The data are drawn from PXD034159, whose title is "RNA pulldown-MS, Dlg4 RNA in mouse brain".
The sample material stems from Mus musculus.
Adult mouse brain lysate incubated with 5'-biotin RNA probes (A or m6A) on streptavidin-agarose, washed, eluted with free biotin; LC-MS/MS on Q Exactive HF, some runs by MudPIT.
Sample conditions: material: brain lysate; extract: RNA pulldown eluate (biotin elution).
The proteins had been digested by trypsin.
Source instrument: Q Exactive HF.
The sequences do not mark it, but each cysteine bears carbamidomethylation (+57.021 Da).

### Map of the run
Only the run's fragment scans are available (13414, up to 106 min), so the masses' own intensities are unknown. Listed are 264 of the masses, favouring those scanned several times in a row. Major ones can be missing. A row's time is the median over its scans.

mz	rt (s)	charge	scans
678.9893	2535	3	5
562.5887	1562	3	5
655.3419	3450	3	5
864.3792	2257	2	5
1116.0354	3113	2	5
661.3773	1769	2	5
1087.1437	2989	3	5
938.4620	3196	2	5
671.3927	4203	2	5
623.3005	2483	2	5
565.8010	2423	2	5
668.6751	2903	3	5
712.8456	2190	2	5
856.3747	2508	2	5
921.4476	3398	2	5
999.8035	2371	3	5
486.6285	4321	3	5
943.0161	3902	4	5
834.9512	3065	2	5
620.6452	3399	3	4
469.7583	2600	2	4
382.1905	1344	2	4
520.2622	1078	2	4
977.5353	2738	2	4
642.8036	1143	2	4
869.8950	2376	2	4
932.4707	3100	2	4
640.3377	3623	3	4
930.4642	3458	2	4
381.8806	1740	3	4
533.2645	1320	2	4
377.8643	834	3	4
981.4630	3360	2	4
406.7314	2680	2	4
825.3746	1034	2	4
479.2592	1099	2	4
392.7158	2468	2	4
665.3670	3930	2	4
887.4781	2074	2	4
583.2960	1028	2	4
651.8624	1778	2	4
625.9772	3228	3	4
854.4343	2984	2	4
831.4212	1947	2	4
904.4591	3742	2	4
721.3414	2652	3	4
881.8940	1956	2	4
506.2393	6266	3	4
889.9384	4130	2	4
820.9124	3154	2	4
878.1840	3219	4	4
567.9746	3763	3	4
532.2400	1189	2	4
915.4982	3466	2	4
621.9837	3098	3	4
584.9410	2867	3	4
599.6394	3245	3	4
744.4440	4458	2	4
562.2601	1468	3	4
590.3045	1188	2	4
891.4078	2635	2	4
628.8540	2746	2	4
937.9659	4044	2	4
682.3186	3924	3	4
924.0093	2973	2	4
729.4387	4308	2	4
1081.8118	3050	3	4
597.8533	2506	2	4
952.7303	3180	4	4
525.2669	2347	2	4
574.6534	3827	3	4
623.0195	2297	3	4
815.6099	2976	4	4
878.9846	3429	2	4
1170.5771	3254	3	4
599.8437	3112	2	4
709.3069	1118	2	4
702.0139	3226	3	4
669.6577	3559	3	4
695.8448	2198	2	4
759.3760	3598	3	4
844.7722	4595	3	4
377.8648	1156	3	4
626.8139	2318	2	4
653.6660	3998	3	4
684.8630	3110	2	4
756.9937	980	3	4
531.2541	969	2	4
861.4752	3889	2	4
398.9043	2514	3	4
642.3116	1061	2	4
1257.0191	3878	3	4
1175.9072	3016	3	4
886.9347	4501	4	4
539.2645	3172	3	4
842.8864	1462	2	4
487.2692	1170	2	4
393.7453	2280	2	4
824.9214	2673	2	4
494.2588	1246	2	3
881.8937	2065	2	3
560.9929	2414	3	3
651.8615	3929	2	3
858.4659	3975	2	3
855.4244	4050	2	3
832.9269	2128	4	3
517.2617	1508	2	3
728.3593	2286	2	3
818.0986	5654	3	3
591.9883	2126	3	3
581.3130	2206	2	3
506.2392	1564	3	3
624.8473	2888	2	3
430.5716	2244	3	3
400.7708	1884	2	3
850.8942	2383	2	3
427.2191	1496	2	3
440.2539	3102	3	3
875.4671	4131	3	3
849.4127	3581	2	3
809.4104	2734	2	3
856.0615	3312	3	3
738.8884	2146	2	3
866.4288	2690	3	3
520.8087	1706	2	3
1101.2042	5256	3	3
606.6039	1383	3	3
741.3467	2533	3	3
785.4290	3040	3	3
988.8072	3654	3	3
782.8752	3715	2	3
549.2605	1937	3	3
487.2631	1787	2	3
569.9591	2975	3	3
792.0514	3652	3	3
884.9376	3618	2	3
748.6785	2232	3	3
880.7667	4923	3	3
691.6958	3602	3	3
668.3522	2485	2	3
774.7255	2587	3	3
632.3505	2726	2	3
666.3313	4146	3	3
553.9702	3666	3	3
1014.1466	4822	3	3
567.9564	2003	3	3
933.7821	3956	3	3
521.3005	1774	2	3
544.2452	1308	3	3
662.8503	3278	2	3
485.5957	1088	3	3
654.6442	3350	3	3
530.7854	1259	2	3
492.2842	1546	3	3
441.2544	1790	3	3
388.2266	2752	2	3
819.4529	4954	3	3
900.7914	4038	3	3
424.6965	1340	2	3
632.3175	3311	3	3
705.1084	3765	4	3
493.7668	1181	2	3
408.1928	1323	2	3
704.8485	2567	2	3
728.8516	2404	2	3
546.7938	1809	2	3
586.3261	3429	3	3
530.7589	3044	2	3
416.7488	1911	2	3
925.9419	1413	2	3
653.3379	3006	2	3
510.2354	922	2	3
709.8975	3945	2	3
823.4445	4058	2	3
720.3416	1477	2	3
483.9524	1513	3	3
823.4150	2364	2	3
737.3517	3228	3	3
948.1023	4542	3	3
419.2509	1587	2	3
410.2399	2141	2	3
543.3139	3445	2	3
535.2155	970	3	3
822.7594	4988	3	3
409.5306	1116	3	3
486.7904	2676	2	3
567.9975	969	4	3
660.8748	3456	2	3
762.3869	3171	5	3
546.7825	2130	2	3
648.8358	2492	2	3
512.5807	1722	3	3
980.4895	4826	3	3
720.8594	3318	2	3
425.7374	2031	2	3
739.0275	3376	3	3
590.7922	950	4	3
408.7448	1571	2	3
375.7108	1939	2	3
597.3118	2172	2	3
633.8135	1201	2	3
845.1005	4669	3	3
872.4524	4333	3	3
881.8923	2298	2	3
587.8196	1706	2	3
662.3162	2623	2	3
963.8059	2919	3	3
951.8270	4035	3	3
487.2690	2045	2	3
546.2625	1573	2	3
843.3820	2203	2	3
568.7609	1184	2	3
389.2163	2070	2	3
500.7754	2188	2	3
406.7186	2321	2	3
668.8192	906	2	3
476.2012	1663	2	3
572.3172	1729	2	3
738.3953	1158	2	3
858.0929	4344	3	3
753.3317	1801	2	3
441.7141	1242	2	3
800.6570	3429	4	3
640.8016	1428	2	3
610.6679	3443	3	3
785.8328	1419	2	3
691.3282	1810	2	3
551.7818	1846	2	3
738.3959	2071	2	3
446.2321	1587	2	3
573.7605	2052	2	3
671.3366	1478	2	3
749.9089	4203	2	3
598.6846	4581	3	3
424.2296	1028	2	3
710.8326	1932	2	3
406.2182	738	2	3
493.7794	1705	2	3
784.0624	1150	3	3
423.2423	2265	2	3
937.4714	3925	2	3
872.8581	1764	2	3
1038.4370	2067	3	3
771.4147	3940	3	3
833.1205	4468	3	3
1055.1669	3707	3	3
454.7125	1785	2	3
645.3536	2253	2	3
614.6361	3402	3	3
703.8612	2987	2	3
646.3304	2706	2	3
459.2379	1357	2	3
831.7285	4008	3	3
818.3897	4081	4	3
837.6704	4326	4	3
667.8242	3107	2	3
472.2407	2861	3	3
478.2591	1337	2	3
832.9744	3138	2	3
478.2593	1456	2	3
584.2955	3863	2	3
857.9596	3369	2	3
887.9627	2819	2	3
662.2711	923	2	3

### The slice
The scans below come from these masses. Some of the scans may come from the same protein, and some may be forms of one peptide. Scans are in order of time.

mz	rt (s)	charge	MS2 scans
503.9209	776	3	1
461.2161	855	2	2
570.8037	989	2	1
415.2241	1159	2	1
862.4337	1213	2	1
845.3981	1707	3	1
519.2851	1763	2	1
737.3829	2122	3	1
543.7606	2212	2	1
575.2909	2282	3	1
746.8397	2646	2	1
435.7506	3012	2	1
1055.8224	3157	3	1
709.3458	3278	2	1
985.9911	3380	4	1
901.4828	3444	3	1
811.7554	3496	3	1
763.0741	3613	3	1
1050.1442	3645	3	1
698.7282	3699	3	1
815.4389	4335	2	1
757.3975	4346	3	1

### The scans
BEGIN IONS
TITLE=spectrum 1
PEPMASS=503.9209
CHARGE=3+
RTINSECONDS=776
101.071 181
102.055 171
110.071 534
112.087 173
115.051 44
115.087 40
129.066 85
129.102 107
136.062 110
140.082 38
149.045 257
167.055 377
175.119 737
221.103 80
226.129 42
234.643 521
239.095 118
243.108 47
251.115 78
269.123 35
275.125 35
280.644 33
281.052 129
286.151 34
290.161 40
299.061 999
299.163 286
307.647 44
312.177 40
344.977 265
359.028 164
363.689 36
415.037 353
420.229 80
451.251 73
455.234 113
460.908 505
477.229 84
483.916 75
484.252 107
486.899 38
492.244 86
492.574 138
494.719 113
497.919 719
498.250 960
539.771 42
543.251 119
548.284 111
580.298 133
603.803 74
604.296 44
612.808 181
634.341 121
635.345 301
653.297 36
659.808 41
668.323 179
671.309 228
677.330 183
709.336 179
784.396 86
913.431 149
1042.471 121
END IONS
Best match: EREQQIEEHRR
Match probability: 0.99
From: Drebrin (Dbn1, Q9QXS6)
Identified fragments: p-NH3+++ = 498.250, y1 = 175.119, p-H2O+++ = 497.919, H immonium = 110.071, y3++ = 234.643, y10+++ = 460.908, y4++ = 299.163, b5 = 671.309, Q immonium = 101.071, y9++ = 612.808, b10++ = 668.323, y5-NH3 = 709.336, R-NH3 immonium = 112.087, a1 = 102.055, b7 = 913.431, y4-NH3 = 580.298, b8 = 1042.471, b4 = 543.251, y8++ = 548.284, y7++ = 484.252, b6 = 784.396, y6++ = 420.229, y9-H2O++ = 603.803, y3-NH3 = 451.251, y9-NH3++ = 604.296, y3-NH3++ = 226.129, y8-NH3++ = 539.771, b10-NH3++ = 659.808, y4-H2O++ = 290.161, y5++ = 363.689, b5-H2O = 653.297, b2-NH3 = 269.123, b2 = 286.151

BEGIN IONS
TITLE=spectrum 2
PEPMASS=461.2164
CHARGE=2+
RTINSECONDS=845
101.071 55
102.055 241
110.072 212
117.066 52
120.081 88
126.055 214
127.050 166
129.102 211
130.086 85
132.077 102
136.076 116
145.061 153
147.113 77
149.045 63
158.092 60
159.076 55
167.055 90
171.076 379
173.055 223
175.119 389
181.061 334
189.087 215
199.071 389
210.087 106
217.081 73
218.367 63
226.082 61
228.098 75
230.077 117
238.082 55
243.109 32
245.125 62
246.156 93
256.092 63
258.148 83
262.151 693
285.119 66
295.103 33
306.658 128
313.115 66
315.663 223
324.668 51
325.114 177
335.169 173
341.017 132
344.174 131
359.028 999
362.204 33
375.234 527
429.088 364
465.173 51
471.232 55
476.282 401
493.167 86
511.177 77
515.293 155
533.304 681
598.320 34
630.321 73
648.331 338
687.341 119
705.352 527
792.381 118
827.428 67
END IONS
Best match: ESGN(deam)GTLSR
Match probability: 0.99
From: IQ motif and SEC7 domain-containing protein 1 (Iqsec1, Q8R0S2)
Identified fragments: y2 = 262.151, y5 = 533.304, y7 = 705.352, y3 = 375.234, y4 = 476.282, y1 = 175.119, b2-H2O = 199.071, y6 = 648.331, a1 = 102.055, internal-GN(deam) = 173.055, y6-H2O++ = 315.663, a2 = 189.087, internal-SG-H2O = 127.050, y5-H2O = 515.293, internal-SG = 145.061, y7-H2O++ = 344.174, y7-H2O = 687.341, y8 = 792.381, internal-GN(deam)G = 230.077, y5-H2O++ = 258.148, y6-H2O = 630.321, b2 = 217.081, b3-H2O = 256.092, y2-NH3 = 245.125, y1-NH3 = 158.092, internal-GT = 159.076, internal-SG-CO = 117.066, y6++ = 324.668

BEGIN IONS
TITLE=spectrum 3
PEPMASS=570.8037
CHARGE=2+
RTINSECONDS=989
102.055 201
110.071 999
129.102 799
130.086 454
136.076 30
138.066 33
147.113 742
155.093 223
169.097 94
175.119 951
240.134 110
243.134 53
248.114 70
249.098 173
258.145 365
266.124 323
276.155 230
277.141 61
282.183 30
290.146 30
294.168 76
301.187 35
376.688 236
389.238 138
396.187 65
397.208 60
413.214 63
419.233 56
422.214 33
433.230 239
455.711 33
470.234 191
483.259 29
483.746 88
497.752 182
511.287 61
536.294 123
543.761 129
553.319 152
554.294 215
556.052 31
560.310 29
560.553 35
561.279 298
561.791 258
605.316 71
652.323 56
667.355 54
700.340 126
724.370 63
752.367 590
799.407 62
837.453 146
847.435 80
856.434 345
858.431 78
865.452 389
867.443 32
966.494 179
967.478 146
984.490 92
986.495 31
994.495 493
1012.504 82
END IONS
Best match: HRIESELEK
Match probability: 0.99
From: IQ motif and SEC7 domain-containing protein 1 (Iqsec1, Q8R0S2)
Identified fragments: H immonium = 110.071, y1-H2O = 129.102, y1 = 147.113, b6 = 752.367, b8 = 994.495, y1-NH3 = 130.086, b7 = 865.452, y2-H2O = 258.145, b7++ = 433.230, b6++ = 376.688, y2 = 276.155, E immonium = 102.055, b8++ = 497.752, a8 = 966.494, a7 = 837.453, y3 = 389.238, b4 = 536.294, y7 = 847.435, b2 = 294.168, y5 = 605.316, a6 = 724.370, b2-NH3 = 277.141, internal-IE = 243.134

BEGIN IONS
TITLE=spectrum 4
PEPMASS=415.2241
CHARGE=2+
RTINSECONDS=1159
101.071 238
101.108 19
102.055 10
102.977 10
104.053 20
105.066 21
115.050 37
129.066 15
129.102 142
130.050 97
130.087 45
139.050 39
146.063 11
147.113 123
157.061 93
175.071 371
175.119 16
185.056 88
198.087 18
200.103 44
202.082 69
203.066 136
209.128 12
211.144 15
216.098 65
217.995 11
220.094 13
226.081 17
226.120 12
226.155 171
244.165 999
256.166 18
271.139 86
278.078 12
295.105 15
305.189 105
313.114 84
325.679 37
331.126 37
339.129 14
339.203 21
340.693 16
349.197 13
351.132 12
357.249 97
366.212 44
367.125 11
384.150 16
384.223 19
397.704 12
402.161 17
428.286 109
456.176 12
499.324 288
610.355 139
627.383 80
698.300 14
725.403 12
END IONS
Best match: DSQAALPK
Match probability: 0.99
From: Drebrin (Dbn1, Q9QXS6)
Identified fragments: y2 = 244.165, a2 = 175.071, y5 = 499.324, Q immonium = 101.071, y2-H2O = 226.155, y1-H2O = 129.102, y6-NH3 = 610.355, b2 = 203.066, y1 = 147.113, y4 = 428.286, y3 = 357.249, b2-H2O = 185.056, internal-QAA = 271.139, b3-H2O = 313.114, y6 = 627.383, internal-SQ = 216.098, y1-NH3 = 130.087, internal-QA = 200.103, b3 = 331.126, K immonium = 101.108, internal-QAAL = 384.223, internal-SQ-H2O = 198.087, internal-AAL = 256.166, b4 = 402.161, b4-H2O = 384.150, internal-LP = 211.144, y7-NH3++ = 349.197, b5-NH3 = 456.176

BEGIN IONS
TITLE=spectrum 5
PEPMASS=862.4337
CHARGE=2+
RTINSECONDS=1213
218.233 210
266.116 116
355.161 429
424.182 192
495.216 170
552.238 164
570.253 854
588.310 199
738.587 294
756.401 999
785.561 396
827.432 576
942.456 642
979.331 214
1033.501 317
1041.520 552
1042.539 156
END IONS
Best match: (pyro)-QTAASAGLVDAPAPSAASR
Match probability: 0.90
From: Synapsin-2 (Syn2, Q64332)
Identified fragments: y8 = 756.401, b7 = 570.253, y10 = 942.456, y9 = 827.432, y11 = 1041.520, b4 = 355.161, y6 = 588.310, b5-H2O = 424.182, b6-H2O = 495.216, b7-H2O = 552.238, b3-H2O = 266.116

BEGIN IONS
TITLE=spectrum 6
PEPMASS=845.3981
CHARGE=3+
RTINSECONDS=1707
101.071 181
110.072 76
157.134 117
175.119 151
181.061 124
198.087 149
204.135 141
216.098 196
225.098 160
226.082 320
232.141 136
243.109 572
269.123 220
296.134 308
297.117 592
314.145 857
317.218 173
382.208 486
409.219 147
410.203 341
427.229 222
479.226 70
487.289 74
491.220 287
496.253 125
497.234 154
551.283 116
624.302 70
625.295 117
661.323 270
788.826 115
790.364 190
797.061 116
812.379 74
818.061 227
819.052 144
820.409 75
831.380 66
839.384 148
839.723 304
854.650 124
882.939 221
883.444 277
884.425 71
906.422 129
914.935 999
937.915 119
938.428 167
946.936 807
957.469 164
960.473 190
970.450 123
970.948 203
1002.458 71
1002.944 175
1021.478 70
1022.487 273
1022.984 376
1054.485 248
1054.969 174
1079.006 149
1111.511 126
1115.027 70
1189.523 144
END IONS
Best match: QNAISQPASGSTFSHHSM(ox)VSM(ox)LGK
Match probability: 0.90
From: Ubiquitin-associated protein 2-like (Ubap2l, Q80X50)
Identified fragments: y18-CH4SO++ = 914.935, b3 = 314.145, y18++ = 946.936, b3-NH3 = 297.117, b2 = 243.109, y20-CH4SO++ isotope = 1022.984, b4-NH3 = 410.203, b2-NH3 = 226.082, b3-H2O = 296.134, p-NH3+++ = 839.723, y20-CH4SO++ = 1022.487, y20++ = 1054.485, b4 = 427.229, internal-SQ = 216.098, a1 = 101.071, y3 = 317.218, y18-NH3++ = 938.428, b2-H2O = 225.098, b5-NH3 = 497.234, internal-SQ-H2O = 198.087, p-H2O+++ = 839.384, b4-H2O = 409.219, y2 = 204.135, b5-H2O = 496.253, b6-NH3 = 625.295, y5 = 551.283, H immonium = 110.072, y5-CH4SO = 487.289, y19-NH3++ = 1002.458, y8 = 884.425, y9 = 1021.478, b6-H2O = 624.302

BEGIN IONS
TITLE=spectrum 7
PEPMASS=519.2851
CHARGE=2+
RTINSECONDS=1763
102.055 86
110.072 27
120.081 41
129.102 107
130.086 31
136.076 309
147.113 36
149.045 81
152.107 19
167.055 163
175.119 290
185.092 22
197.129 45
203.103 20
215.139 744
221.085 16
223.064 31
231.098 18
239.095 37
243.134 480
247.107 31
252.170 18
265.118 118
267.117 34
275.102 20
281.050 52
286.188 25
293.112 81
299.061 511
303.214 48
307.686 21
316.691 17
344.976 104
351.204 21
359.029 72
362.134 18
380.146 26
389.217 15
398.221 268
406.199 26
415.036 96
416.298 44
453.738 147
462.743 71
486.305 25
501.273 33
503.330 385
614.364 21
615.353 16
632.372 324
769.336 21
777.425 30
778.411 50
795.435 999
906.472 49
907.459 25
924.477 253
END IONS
Best match: IEYESRIK
Match probability: 0.85
Competing matches: IEYESIRK, probability 0.10
From: Rho GTPase-activating protein 24 (Arhgap24, Q8C4V1)
Identified fragments (first sequence): y6 = 795.435, a2 = 215.139, b2 = 243.134, y4 = 503.330, y5 = 632.372, Y immonium = 136.076, y6++ = 398.221, y7 = 924.477, y7-H2O++ = 453.738, internal-EY-CO = 265.118, y1-H2O = 129.102, E immonium = 102.055, internal-EY = 293.112, y7++ = 462.743, y6-NH3 = 778.411, y7-H2O = 906.472, y3 = 416.298, y1 = 147.113, y1-NH3 = 130.086, y6-H2O = 777.425, internal-YES = 380.146, b3 = 406.199, y4-NH3 = 486.305, y7-NH3 = 907.459, y5-H2O = 614.364, y5-H2O++ = 307.686, internal-EY-H2O = 275.102, internal-YES-H2O = 362.134, y4++ = 252.170, y5++ = 316.691, y6-H2O++ = 389.217

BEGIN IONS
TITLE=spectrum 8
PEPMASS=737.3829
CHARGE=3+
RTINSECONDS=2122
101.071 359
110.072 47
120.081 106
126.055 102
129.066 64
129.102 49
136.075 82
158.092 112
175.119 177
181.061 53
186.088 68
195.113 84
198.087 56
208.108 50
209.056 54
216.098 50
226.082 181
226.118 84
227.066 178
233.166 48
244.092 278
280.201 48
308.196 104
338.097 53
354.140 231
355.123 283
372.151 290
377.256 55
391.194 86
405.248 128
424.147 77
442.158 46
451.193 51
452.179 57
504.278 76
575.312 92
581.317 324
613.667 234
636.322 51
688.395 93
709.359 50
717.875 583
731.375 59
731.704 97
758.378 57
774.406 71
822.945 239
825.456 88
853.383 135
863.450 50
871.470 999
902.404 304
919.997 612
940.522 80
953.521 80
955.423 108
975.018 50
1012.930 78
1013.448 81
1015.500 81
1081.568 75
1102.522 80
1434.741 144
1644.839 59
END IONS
Best match: QDQPPPLPQQQQHLALSER
Match probability: 0.99
From: Proline-rich protein 3 (Prr3, Q811B5)
Identified fragments: y15++ = 871.470, y16++ = 919.997, y12++ = 717.875, a1 = 101.071, b3 = 372.151, b3-NH3 = 355.123, b2 = 244.092, y14++ = 822.945, y16+++ = 613.667, b3-H2O = 354.140, b2-H2O = 226.082, b2-NH3 = 227.066, y1 = 175.119, y12 = 1434.741, internal-PPPL = 405.248, y1-NH3 = 158.092, internal-PPL = 308.196, p-NH3+++ = 731.704, y6 = 688.395, y5 = 575.312, y7 = 825.456, y3 = 391.194, internal-PP = 195.113, internal-QP = 226.118, y8 = 953.521, y4 = 504.278, y9 = 1081.568, y13++ = 774.406, p-H2O+++ = 731.375, b4-NH3 = 452.179, b7-H2O = 758.378, b4-H2O = 451.193, a2 = 216.098, y12-NH3++ = 709.359, y17-H2O++ = 975.018, H immonium = 110.072

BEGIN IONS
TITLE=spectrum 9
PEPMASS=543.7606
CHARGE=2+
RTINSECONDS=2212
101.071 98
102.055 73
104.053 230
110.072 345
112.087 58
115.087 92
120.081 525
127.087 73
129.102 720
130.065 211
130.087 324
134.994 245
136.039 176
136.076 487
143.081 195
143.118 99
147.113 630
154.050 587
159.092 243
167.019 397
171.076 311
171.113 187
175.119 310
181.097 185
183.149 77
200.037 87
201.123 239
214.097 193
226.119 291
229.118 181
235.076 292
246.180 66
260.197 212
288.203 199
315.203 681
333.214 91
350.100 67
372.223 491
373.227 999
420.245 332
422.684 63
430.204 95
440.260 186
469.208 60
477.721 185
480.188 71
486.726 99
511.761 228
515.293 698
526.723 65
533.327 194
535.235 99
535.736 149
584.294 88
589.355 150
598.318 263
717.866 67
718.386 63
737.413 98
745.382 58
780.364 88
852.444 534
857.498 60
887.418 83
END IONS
Best match: SM(ox)DGFLSSVK
Match probability: 0.99
From: DCC-interacting protein 13-beta (Appl2, Q8K3G9)
Identified fragments: y1-H2O = 129.102, y3-H2O = 315.203, y1 = 147.113, y8 = 852.444, F immonium = 120.081, y4 = 420.245, y1-NH3 = 130.087, b2-CH4SO = 171.076, b2 = 235.076, M immonium = 104.053, p-CH4SO++ = 511.761, y5 = 533.327, y7 = 737.413, y3 = 333.214, b3 = 350.100, y2 = 246.180

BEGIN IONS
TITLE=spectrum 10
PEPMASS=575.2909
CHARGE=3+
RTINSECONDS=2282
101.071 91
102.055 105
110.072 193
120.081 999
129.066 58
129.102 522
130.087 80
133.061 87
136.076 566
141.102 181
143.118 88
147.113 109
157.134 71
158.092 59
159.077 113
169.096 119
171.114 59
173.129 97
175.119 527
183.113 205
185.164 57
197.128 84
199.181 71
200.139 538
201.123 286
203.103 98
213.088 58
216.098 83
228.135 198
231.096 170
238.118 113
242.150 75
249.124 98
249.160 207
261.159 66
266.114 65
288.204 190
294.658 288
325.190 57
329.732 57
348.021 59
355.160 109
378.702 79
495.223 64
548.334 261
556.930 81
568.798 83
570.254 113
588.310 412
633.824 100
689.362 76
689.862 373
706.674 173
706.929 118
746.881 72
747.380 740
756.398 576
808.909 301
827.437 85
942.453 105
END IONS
Same neutral mass as scan 5, at another charge, but 18 min later. The peaks in common include scan 5's b4, b7, y6, y8, y9 and y10.
Best match: (pyro)-QTAASAGLVDAPAPSAASR
Match probability: 0.90
From: Synapsin-2 (Syn2, Q64332)
Identified fragments: y17-H2O++ = 747.380, y8 = 756.398, y1 = 175.119, y6 = 588.310, y6++ = 294.658, b7 = 570.254, b4 = 355.160, y10 = 942.453, Q immonium = 101.071, y9 = 827.437, internal-SAG = 216.098, y8++ = 378.702, internal-AGL = 242.150, b3-H2O = 266.114, b6-H2O = 495.223, y1-NH3 = 158.092, b2 = 213.088

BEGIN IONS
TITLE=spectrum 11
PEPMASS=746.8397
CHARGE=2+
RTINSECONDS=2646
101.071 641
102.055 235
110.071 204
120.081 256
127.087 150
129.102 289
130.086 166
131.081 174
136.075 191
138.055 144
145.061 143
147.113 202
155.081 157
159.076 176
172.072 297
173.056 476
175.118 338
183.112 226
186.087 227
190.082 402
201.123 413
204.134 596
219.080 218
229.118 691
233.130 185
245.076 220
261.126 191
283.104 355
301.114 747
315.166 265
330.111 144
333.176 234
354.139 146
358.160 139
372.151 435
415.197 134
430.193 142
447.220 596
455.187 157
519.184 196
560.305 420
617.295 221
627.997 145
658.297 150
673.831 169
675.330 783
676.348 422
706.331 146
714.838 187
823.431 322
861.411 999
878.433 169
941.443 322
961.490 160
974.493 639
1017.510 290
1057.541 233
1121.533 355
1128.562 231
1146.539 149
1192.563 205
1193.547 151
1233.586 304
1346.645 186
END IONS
Best match: DGQAM(ox)LWDLNEGK
Match probability: 0.99
From: Small ribosomal subunit protein RACK1 (Rack1, P68040)
Identified fragments: y7 = 861.411, y6 = 675.330, b3 = 301.114, Q immonium = 101.071, y8 = 974.493, y4 = 447.220, y2 = 204.134, b2 = 173.056, b4 = 372.151, y5 = 560.305, b3-H2O = 283.104, y9 = 1121.533, y1-H2O = 129.102, y3-H2O = 315.166, E immonium = 102.055, y3 = 333.176, y10-CH4SO = 1128.562, internal-GQ = 186.087, internal-AM(ox) = 219.080, y10 = 1192.563, y1 = 147.113, b5 = 519.184, internal-M(ox)L = 261.126, p-CH4SO++ = 714.838, internal-M(ox)L-CO = 233.130, y1-NH3 = 130.086, b5-CH4SO = 455.187, b4-H2O = 354.139, a2 = 145.061, y4-NH3 = 430.193, internal-LWD = 415.197
Likely co-fragmented peptide: LDETGNLM(ox)ISEGHFASETIR, charge 3, m/z 746.02; its peaks: y1 = 175.118, b2 = 229.118, b3 = 358.160, y7 = 823.431, y9 = 1017.510, y11 = 1233.586

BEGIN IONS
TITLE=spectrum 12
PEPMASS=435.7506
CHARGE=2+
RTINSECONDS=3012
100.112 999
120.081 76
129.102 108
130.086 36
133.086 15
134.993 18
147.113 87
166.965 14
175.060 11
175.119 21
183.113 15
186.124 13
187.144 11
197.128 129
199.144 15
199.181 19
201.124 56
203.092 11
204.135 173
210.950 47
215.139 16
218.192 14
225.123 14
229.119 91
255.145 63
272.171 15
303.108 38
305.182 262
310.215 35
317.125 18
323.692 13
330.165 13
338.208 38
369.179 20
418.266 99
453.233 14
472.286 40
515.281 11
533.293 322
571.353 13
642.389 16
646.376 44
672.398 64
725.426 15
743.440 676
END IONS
Best match: (pyro)-QLIDITGK
Match probability: 0.99
From: Ubiquitin-associated protein 2-like (Ubap2l, Q80X50)
Identified fragments: y5 = 533.293, y3 = 305.182, y2 = 204.135, a2 = 197.128, y1-H2O = 129.102, y4 = 418.266, y1 = 147.113, y4-NH3++ = 201.124, y6 = 646.376, b3 = 338.208, y1-NH3 = 130.086, a3 = 310.215, b4 = 453.233, b2 = 225.123, y2-H2O = 186.124, y6++ = 323.692, internal-DIT = 330.165, y5-H2O = 515.281

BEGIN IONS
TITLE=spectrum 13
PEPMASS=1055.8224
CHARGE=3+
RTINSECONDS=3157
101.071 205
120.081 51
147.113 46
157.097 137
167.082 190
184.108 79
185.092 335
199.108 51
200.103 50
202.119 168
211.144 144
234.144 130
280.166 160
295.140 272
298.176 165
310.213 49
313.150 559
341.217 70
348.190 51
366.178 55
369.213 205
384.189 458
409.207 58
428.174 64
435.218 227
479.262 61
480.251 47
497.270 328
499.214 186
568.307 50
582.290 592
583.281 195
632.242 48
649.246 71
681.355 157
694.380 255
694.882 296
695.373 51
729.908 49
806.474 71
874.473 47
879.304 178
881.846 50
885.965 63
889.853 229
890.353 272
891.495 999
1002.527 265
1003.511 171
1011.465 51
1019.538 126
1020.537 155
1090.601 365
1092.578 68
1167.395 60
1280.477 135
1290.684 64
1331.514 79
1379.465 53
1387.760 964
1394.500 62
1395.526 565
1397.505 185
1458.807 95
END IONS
Best match: TPSSM(ox)EN(deam)DSSNLDPSQAPSLAQPLVFSNSK
Match probability: 0.90
Competing matches: TPSSM(ox)ENDSSN(deam)LDPSQAPSLAQPLVFSNSK, probability 0.05
From: Ubiquitin-associated protein 2-like (Ubap2l, Q80X50)
Identified fragments (first sequence): y8 = 891.495, y13 = 1387.760, y5 = 582.290, b13 = 1395.526, internal-PSQ = 313.150, internal-PSQA = 384.189, y10 = 1090.601, internal-PS = 185.092, internal-PSLAQ = 497.270, y13++ isotope = 694.882, internal-PSQ-H2O = 295.140, y9-NH3 = 1002.527, y13++ = 694.380, y4 = 435.218, Q immonium = 101.071, internal-APSL = 369.213, internal-PS-H2O = 167.082, b8 = 879.304, internal-PSL = 298.176, internal-PSL-H2O = 280.166, y6 = 681.355, y9 isotope = 1020.537, internal-PL = 211.144, internal-PS-CO = 157.097, b12 = 1280.477, y2 = 234.144, y9 = 1019.538, y14 = 1458.807, b13-CH4SO = 1331.514, b6 = 649.246, y12 = 1290.684, internal-DPSQ = 428.174, y17++ = 885.965, b11 = 1167.395, y3 = 348.190, F immonium = 120.081, b2 = 199.108, internal-QA = 200.103, internal-PLV = 310.213, y14++ = 729.908, y8-NH3 = 874.473, y1 = 147.113

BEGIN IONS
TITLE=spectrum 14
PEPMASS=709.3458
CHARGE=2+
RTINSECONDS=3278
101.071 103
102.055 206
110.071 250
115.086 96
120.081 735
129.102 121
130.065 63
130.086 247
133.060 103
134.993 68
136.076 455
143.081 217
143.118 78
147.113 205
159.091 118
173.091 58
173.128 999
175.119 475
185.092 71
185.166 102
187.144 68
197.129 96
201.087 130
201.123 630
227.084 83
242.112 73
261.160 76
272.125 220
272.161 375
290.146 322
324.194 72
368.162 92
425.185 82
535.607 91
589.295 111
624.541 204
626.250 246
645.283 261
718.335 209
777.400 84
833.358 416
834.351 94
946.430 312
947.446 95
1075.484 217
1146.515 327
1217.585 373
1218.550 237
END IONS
Best match: SIAAELDELADDR
Match probability: 0.99
From: Syntaxin-16 (Stx16, Q8BVI5)
Identified fragments: a2 = 173.128, b2 = 201.123, y1 = 175.119, y7 = 833.358, b3 = 272.161, y11 = 1217.585, y10 = 1146.515, y2 = 290.146, y8 = 946.430, internal-AAE = 272.125, internal-AA = 143.081, y9 = 1075.484, y6 = 718.335, E immonium = 102.055, internal-AE = 201.087, y5 = 589.295, internal-AA-CO = 115.086, internal-AE-CO = 173.091

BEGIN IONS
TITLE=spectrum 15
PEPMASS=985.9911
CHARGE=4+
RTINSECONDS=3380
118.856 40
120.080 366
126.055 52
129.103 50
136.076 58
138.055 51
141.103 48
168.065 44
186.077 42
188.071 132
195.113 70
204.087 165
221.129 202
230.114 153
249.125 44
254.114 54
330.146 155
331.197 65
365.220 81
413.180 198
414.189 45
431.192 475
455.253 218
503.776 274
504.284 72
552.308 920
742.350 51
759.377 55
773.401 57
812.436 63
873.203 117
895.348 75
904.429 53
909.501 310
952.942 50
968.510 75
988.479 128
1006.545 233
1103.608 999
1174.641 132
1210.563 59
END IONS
Best match: QAFTPSSTM(ox)MEVFLQEKPPAVATSTAAPPPPSSPLPSK
Match probability: 0.30
Competing matches: QAFTPSSTMM(ox)EVFLQEKPPAVATSTAAPPPPSSPLPSK, probability 0.30
From: Ubiquitin-associated protein 2-like (Ubap2l, Q80X50), if the peptide is right
Identified fragments (first sequence): y11 = 1103.608, y11++ = 552.308, b4-NH3 = 431.192, F immonium = 120.080, y9 = 909.501, y10++ = 503.776, y10 = 1006.545, y9++ = 455.253, b3-NH3 = 330.146, y12 = 1174.641, internal-PP = 195.113, y3 = 331.197, y8 = 812.436, y1-H2O = 129.103

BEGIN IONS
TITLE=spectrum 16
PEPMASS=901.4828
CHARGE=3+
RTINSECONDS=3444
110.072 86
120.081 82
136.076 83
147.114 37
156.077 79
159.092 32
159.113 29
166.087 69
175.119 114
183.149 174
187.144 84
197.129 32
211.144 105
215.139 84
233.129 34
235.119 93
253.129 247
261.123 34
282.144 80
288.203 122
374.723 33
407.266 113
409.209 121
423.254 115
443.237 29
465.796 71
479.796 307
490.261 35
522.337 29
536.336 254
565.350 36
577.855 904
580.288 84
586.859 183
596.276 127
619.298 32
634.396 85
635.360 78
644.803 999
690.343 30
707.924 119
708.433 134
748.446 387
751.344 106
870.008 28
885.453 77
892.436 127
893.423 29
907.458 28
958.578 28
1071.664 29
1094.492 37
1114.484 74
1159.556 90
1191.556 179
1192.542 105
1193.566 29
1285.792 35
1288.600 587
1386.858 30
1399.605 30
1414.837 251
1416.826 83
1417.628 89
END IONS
Best match: LRVEHLPLLTIEPPSDSSVELSDR
Match probability: 0.99
From: IQ motif and SEC7 domain-containing protein 1 (Iqsec1, Q8R0S2)
Identified fragments: y12++ = 644.803, b10-H2O++ = 577.855, y12 = 1288.600, b6 = 748.446, b8++ = 479.796, b9++ = 536.336, b12 = 1414.837, b10++ = 586.859, y11 = 1191.556, internal-LP-CO = 183.149, y11++ = 596.276, y8 = 892.436, b12++ = 707.924, b7++ = 423.254, y1 = 175.119, internal-LP = 211.144, y13 = 1417.628, H immonium = 110.072, b11-H2O++ = 634.396, internal-LT-CO = 187.144, internal-LT = 215.139, internal-PPS = 282.144, b5 = 635.360, y10 = 1094.492, y4 = 490.261, b11 = 1285.792, b6++ = 374.723, y5 = 619.298, internal-LT-H2O = 197.129, b9 = 1071.664, b8 = 958.578

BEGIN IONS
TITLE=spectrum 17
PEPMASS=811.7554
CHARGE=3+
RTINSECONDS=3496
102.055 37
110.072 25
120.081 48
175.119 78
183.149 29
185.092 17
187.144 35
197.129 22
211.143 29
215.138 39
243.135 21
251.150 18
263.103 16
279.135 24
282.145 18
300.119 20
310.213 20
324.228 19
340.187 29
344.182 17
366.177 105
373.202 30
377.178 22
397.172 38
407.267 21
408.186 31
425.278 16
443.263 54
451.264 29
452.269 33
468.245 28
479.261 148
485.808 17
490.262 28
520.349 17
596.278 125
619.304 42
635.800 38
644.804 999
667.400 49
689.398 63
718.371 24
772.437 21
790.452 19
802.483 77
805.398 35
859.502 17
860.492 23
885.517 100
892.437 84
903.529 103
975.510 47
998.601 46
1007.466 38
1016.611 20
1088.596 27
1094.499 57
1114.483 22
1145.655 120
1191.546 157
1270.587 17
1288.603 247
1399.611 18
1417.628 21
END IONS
Relative to scan 16, this peptide measures about 269.18 Da lighter. The peaks in common include scan 16's y4, y5, y8, y10, y11, y11++, y12 and y12++. Shifted by that mass, divided by the ion's charge: scan 16's b5 to 366.177 (b3 here), b6 to 479.261 (b4 here), b8 to 689.398 (b6 here), b9 to 802.483 (b7 here), b10++ to 452.269 (b8++ here).
Best match: VEHLPLLTIEPPSDSSVELSDR
Match probability: 0.99
From: IQ motif and SEC7 domain-containing protein 1 (Iqsec1, Q8R0S2)
Identified fragments: y12++ = 644.804, y12 = 1288.603, y11 = 1191.546, b4 = 479.261, y11++ = 596.278, b10 = 1145.655, b3 = 366.177, b8 = 903.529, b8-H2O = 885.517, y8 = 892.437, y1 = 175.119, b7 = 802.483, b6 = 689.398, y10 = 1094.499, b8-H2O++ = 443.263, internal-PLLTIE = 667.400, b9-H2O = 998.601, y5 = 619.304, internal-LT = 215.138, internal-PPSD = 397.172, y9 = 1007.466, y12-H2O++ = 635.800, E immonium = 102.055, y7 = 805.398, internal-LT-CO = 187.144, b8++ = 452.269, internal-LP-CO = 183.149, internal-LP = 211.143, internal-IEP = 340.187, a4 = 451.264, y4 = 490.262, H immonium = 110.072, y6 = 718.371, internal-LT-H2O = 197.129, y3 = 377.178, internal-IE = 243.135, b9 = 1016.611, internal-PSD = 300.119, internal-LPL = 324.228, internal-HL = 251.150, internal-PPS = 282.145, internal-TIE = 344.182, y12-H2O = 1270.587, internal-PS = 185.092, internal-PLLT = 425.278

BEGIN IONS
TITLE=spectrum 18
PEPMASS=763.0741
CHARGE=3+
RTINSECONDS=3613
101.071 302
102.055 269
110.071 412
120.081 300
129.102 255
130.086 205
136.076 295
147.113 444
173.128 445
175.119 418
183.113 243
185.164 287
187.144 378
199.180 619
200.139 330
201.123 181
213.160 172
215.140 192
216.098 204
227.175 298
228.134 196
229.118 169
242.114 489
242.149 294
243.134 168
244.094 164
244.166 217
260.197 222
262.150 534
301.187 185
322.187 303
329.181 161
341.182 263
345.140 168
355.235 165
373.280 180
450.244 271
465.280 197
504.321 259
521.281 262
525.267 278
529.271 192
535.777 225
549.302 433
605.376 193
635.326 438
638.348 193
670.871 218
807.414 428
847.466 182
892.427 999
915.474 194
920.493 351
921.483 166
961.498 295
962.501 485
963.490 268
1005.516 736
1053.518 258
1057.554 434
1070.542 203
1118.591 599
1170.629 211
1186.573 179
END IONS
Best match: QVSNLLATNEVLLEQNAQFR
Match probability: 0.99
From: Zinc finger CCCH domain-containing protein 10 (Zc3h10, Q8R205)
Identified fragments: y7 = 892.427, y8 = 1005.516, y9 = 1118.591, y5 = 635.326, y1 = 175.119, a2 = 200.139, y2 = 322.187, a1 = 101.071, F immonium = 120.081, b5-NH3 = 525.267, y3 = 450.244, E immonium = 102.055, y4 = 521.281, b10-NH3 = 1053.518, b10 = 1070.542, b2 = 228.134, b6-NH3 = 638.348, internal-TNE = 345.140, y16-NH3++ = 921.483

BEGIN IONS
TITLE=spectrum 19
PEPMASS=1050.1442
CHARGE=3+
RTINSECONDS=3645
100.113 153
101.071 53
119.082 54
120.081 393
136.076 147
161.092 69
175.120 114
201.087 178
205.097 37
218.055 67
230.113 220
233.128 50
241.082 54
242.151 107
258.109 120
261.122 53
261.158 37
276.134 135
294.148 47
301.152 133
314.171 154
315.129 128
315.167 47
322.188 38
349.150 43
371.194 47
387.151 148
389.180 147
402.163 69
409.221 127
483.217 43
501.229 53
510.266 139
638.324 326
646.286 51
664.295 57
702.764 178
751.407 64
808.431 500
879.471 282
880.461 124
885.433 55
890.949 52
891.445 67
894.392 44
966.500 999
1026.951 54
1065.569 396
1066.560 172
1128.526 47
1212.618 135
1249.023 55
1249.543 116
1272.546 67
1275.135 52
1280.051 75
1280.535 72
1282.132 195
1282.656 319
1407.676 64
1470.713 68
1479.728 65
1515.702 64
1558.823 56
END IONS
Best match: no confident match

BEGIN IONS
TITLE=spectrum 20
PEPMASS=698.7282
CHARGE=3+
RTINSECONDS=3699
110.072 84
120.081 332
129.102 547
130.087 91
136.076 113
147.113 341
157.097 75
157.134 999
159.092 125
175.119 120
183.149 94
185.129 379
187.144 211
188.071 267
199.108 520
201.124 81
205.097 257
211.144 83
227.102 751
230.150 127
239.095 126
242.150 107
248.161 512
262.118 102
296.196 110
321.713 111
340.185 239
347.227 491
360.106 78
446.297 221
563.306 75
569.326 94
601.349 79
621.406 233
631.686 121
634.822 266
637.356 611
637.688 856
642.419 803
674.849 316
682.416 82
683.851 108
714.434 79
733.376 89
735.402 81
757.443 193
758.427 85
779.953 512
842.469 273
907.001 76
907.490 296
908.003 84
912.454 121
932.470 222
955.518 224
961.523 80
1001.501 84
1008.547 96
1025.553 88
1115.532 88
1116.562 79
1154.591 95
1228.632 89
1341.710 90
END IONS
Best match: ALPELTKLLNDEDPVVVTK
Match probability: 0.99
From: Junction plakoglobin (Jup, Q02257)
Identified fragments: a2 = 157.134, y17+++ isotope = 637.688, y6 = 642.419, y17+++ = 637.356, y1-H2O = 129.102, y2 = 248.161, y3 = 347.227, b2 = 185.129, y1 = 147.113, y15++ = 842.469, internal-LPE = 340.185, y17++ = 955.518, y4 = 446.297, y7 = 757.443, y2-H2O = 230.150, y6++ = 321.713, internal-PVV = 296.196, internal-PELTK = 569.326, y1-NH3 = 130.087, y12 = 1341.710, y11 = 1228.632, y9 = 1001.501, internal-PELTKL = 682.416, y13++ = 735.402, y16++ = 907.001

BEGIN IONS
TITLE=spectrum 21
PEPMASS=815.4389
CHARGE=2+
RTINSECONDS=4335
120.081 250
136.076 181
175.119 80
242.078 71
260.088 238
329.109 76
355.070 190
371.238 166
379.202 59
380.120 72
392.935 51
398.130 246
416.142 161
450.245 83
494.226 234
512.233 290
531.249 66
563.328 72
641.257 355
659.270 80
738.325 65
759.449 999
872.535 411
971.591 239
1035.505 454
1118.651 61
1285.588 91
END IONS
Best match: (pyro)-QLADTM(ox)VLPVIQFR
Match probability: 0.99
From: DCC-interacting protein 13-beta (Appl2, Q8K3G9)
Identified fragments: y6 = 759.449, y7 = 872.535, b6-H2O = 641.257, b5 = 512.233, F immonium = 120.081, y8 = 971.591, b5-H2O = 494.226, y3 = 450.245, y1 = 175.119, b6 = 659.270, y4 = 563.328

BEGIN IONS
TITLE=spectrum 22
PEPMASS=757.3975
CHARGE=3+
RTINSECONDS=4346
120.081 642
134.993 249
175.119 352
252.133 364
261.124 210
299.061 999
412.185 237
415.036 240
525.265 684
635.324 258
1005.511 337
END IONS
Relative to scan 18, this peptide measures about 17.03 Da lighter. The peaks in common include scan 18's y1, y5 and y8.
Best match: (pyro)-QVSNLLATNEVLLEQNAQFR
Match probability: 0.90
From: Zinc finger CCCH domain-containing protein 10 (Zc3h10, Q8R205)
Identified fragments: b5 = 525.265, F immonium = 120.081, y1 = 175.119, y8 = 1005.511, y5 = 635.324, b4 = 412.185

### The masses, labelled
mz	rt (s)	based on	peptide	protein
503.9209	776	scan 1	EREQQIEEHRR	Dbn1
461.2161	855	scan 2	ESGN(deam)GTLSR	Iqsec1
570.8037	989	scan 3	HRIESELEK	Iqsec1
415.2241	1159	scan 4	DSQAALPK	Dbn1
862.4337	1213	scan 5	(pyro)-QTAASAGLVDAPAPSAASR	Syn2
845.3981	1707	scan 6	QNAISQPASGSTFSHHSM(ox)VSM(ox)LGK	Ubap2l
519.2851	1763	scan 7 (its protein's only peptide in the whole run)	IEYESRIK	Arhgap24 (rests on one peptide)
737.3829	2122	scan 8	QDQPPPLPQQQQHLALSER	Prr3
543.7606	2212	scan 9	SM(ox)DGFLSSVK	Appl2
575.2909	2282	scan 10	(pyro)-QTAASAGLVDAPAPSAASR	Syn2
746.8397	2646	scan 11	DGQAM(ox)LWDLNEGK	Rack1
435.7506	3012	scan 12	(pyro)-QLIDITGK	Ubap2l
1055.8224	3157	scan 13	TPSSM(ox)EN(deam)DSSNLDPSQAPSLAQPLVFSNSK (site uncertain)	Ubap2l
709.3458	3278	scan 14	SIAAELDELADDR	Stx16
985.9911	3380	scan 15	QAFTPSSTM(ox)MEVFLQEKPPAVATSTAAPPPPSSPLPSK (only a guess)	Ubap2l, if the peptide is right
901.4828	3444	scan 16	LRVEHLPLLTIEPPSDSSVELSDR	Iqsec1
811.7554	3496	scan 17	VEHLPLLTIEPPSDSSVELSDR	Iqsec1
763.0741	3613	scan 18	QVSNLLATNEVLLEQNAQFR	Zc3h10
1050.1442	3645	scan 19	unlabelled	-
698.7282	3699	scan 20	ALPELTKLLNDEDPVVVTK	Jup
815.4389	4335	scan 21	(pyro)-QLADTM(ox)VLPVIQFR	Appl2
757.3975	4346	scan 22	(pyro)-QVSNLLATNEVLLEQNAQFR	Zc3h10

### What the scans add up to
- Scans 1 and 4: 2 peptides of Drebrin (Dbn1, Q9QXS6). These scans cover residues 72-79 and 227-237 of its 706 residues.
- Scans 2, 3, 16 and 17: 4 peptides of IQ motif and SEC7 domain-containing protein 1 (Iqsec1, Q8R0S2). These scans cover residues 370-393, 868-876 and 894-902 of its 961 residues.
- Scans 6, 12 and 13: 3 peptides of Ubiquitin-associated protein 2-like (Ubap2l, Q80X50). These scans cover residues 56-63 and 311-364 of its 1107 residues. Scan 15 may belong here too.
- Scans 9 and 21: 2 peptides of DCC-interacting protein 13-beta (Appl2, Q8K3G9). These scans cover residues 106-119 and 221-230 of its 662 residues.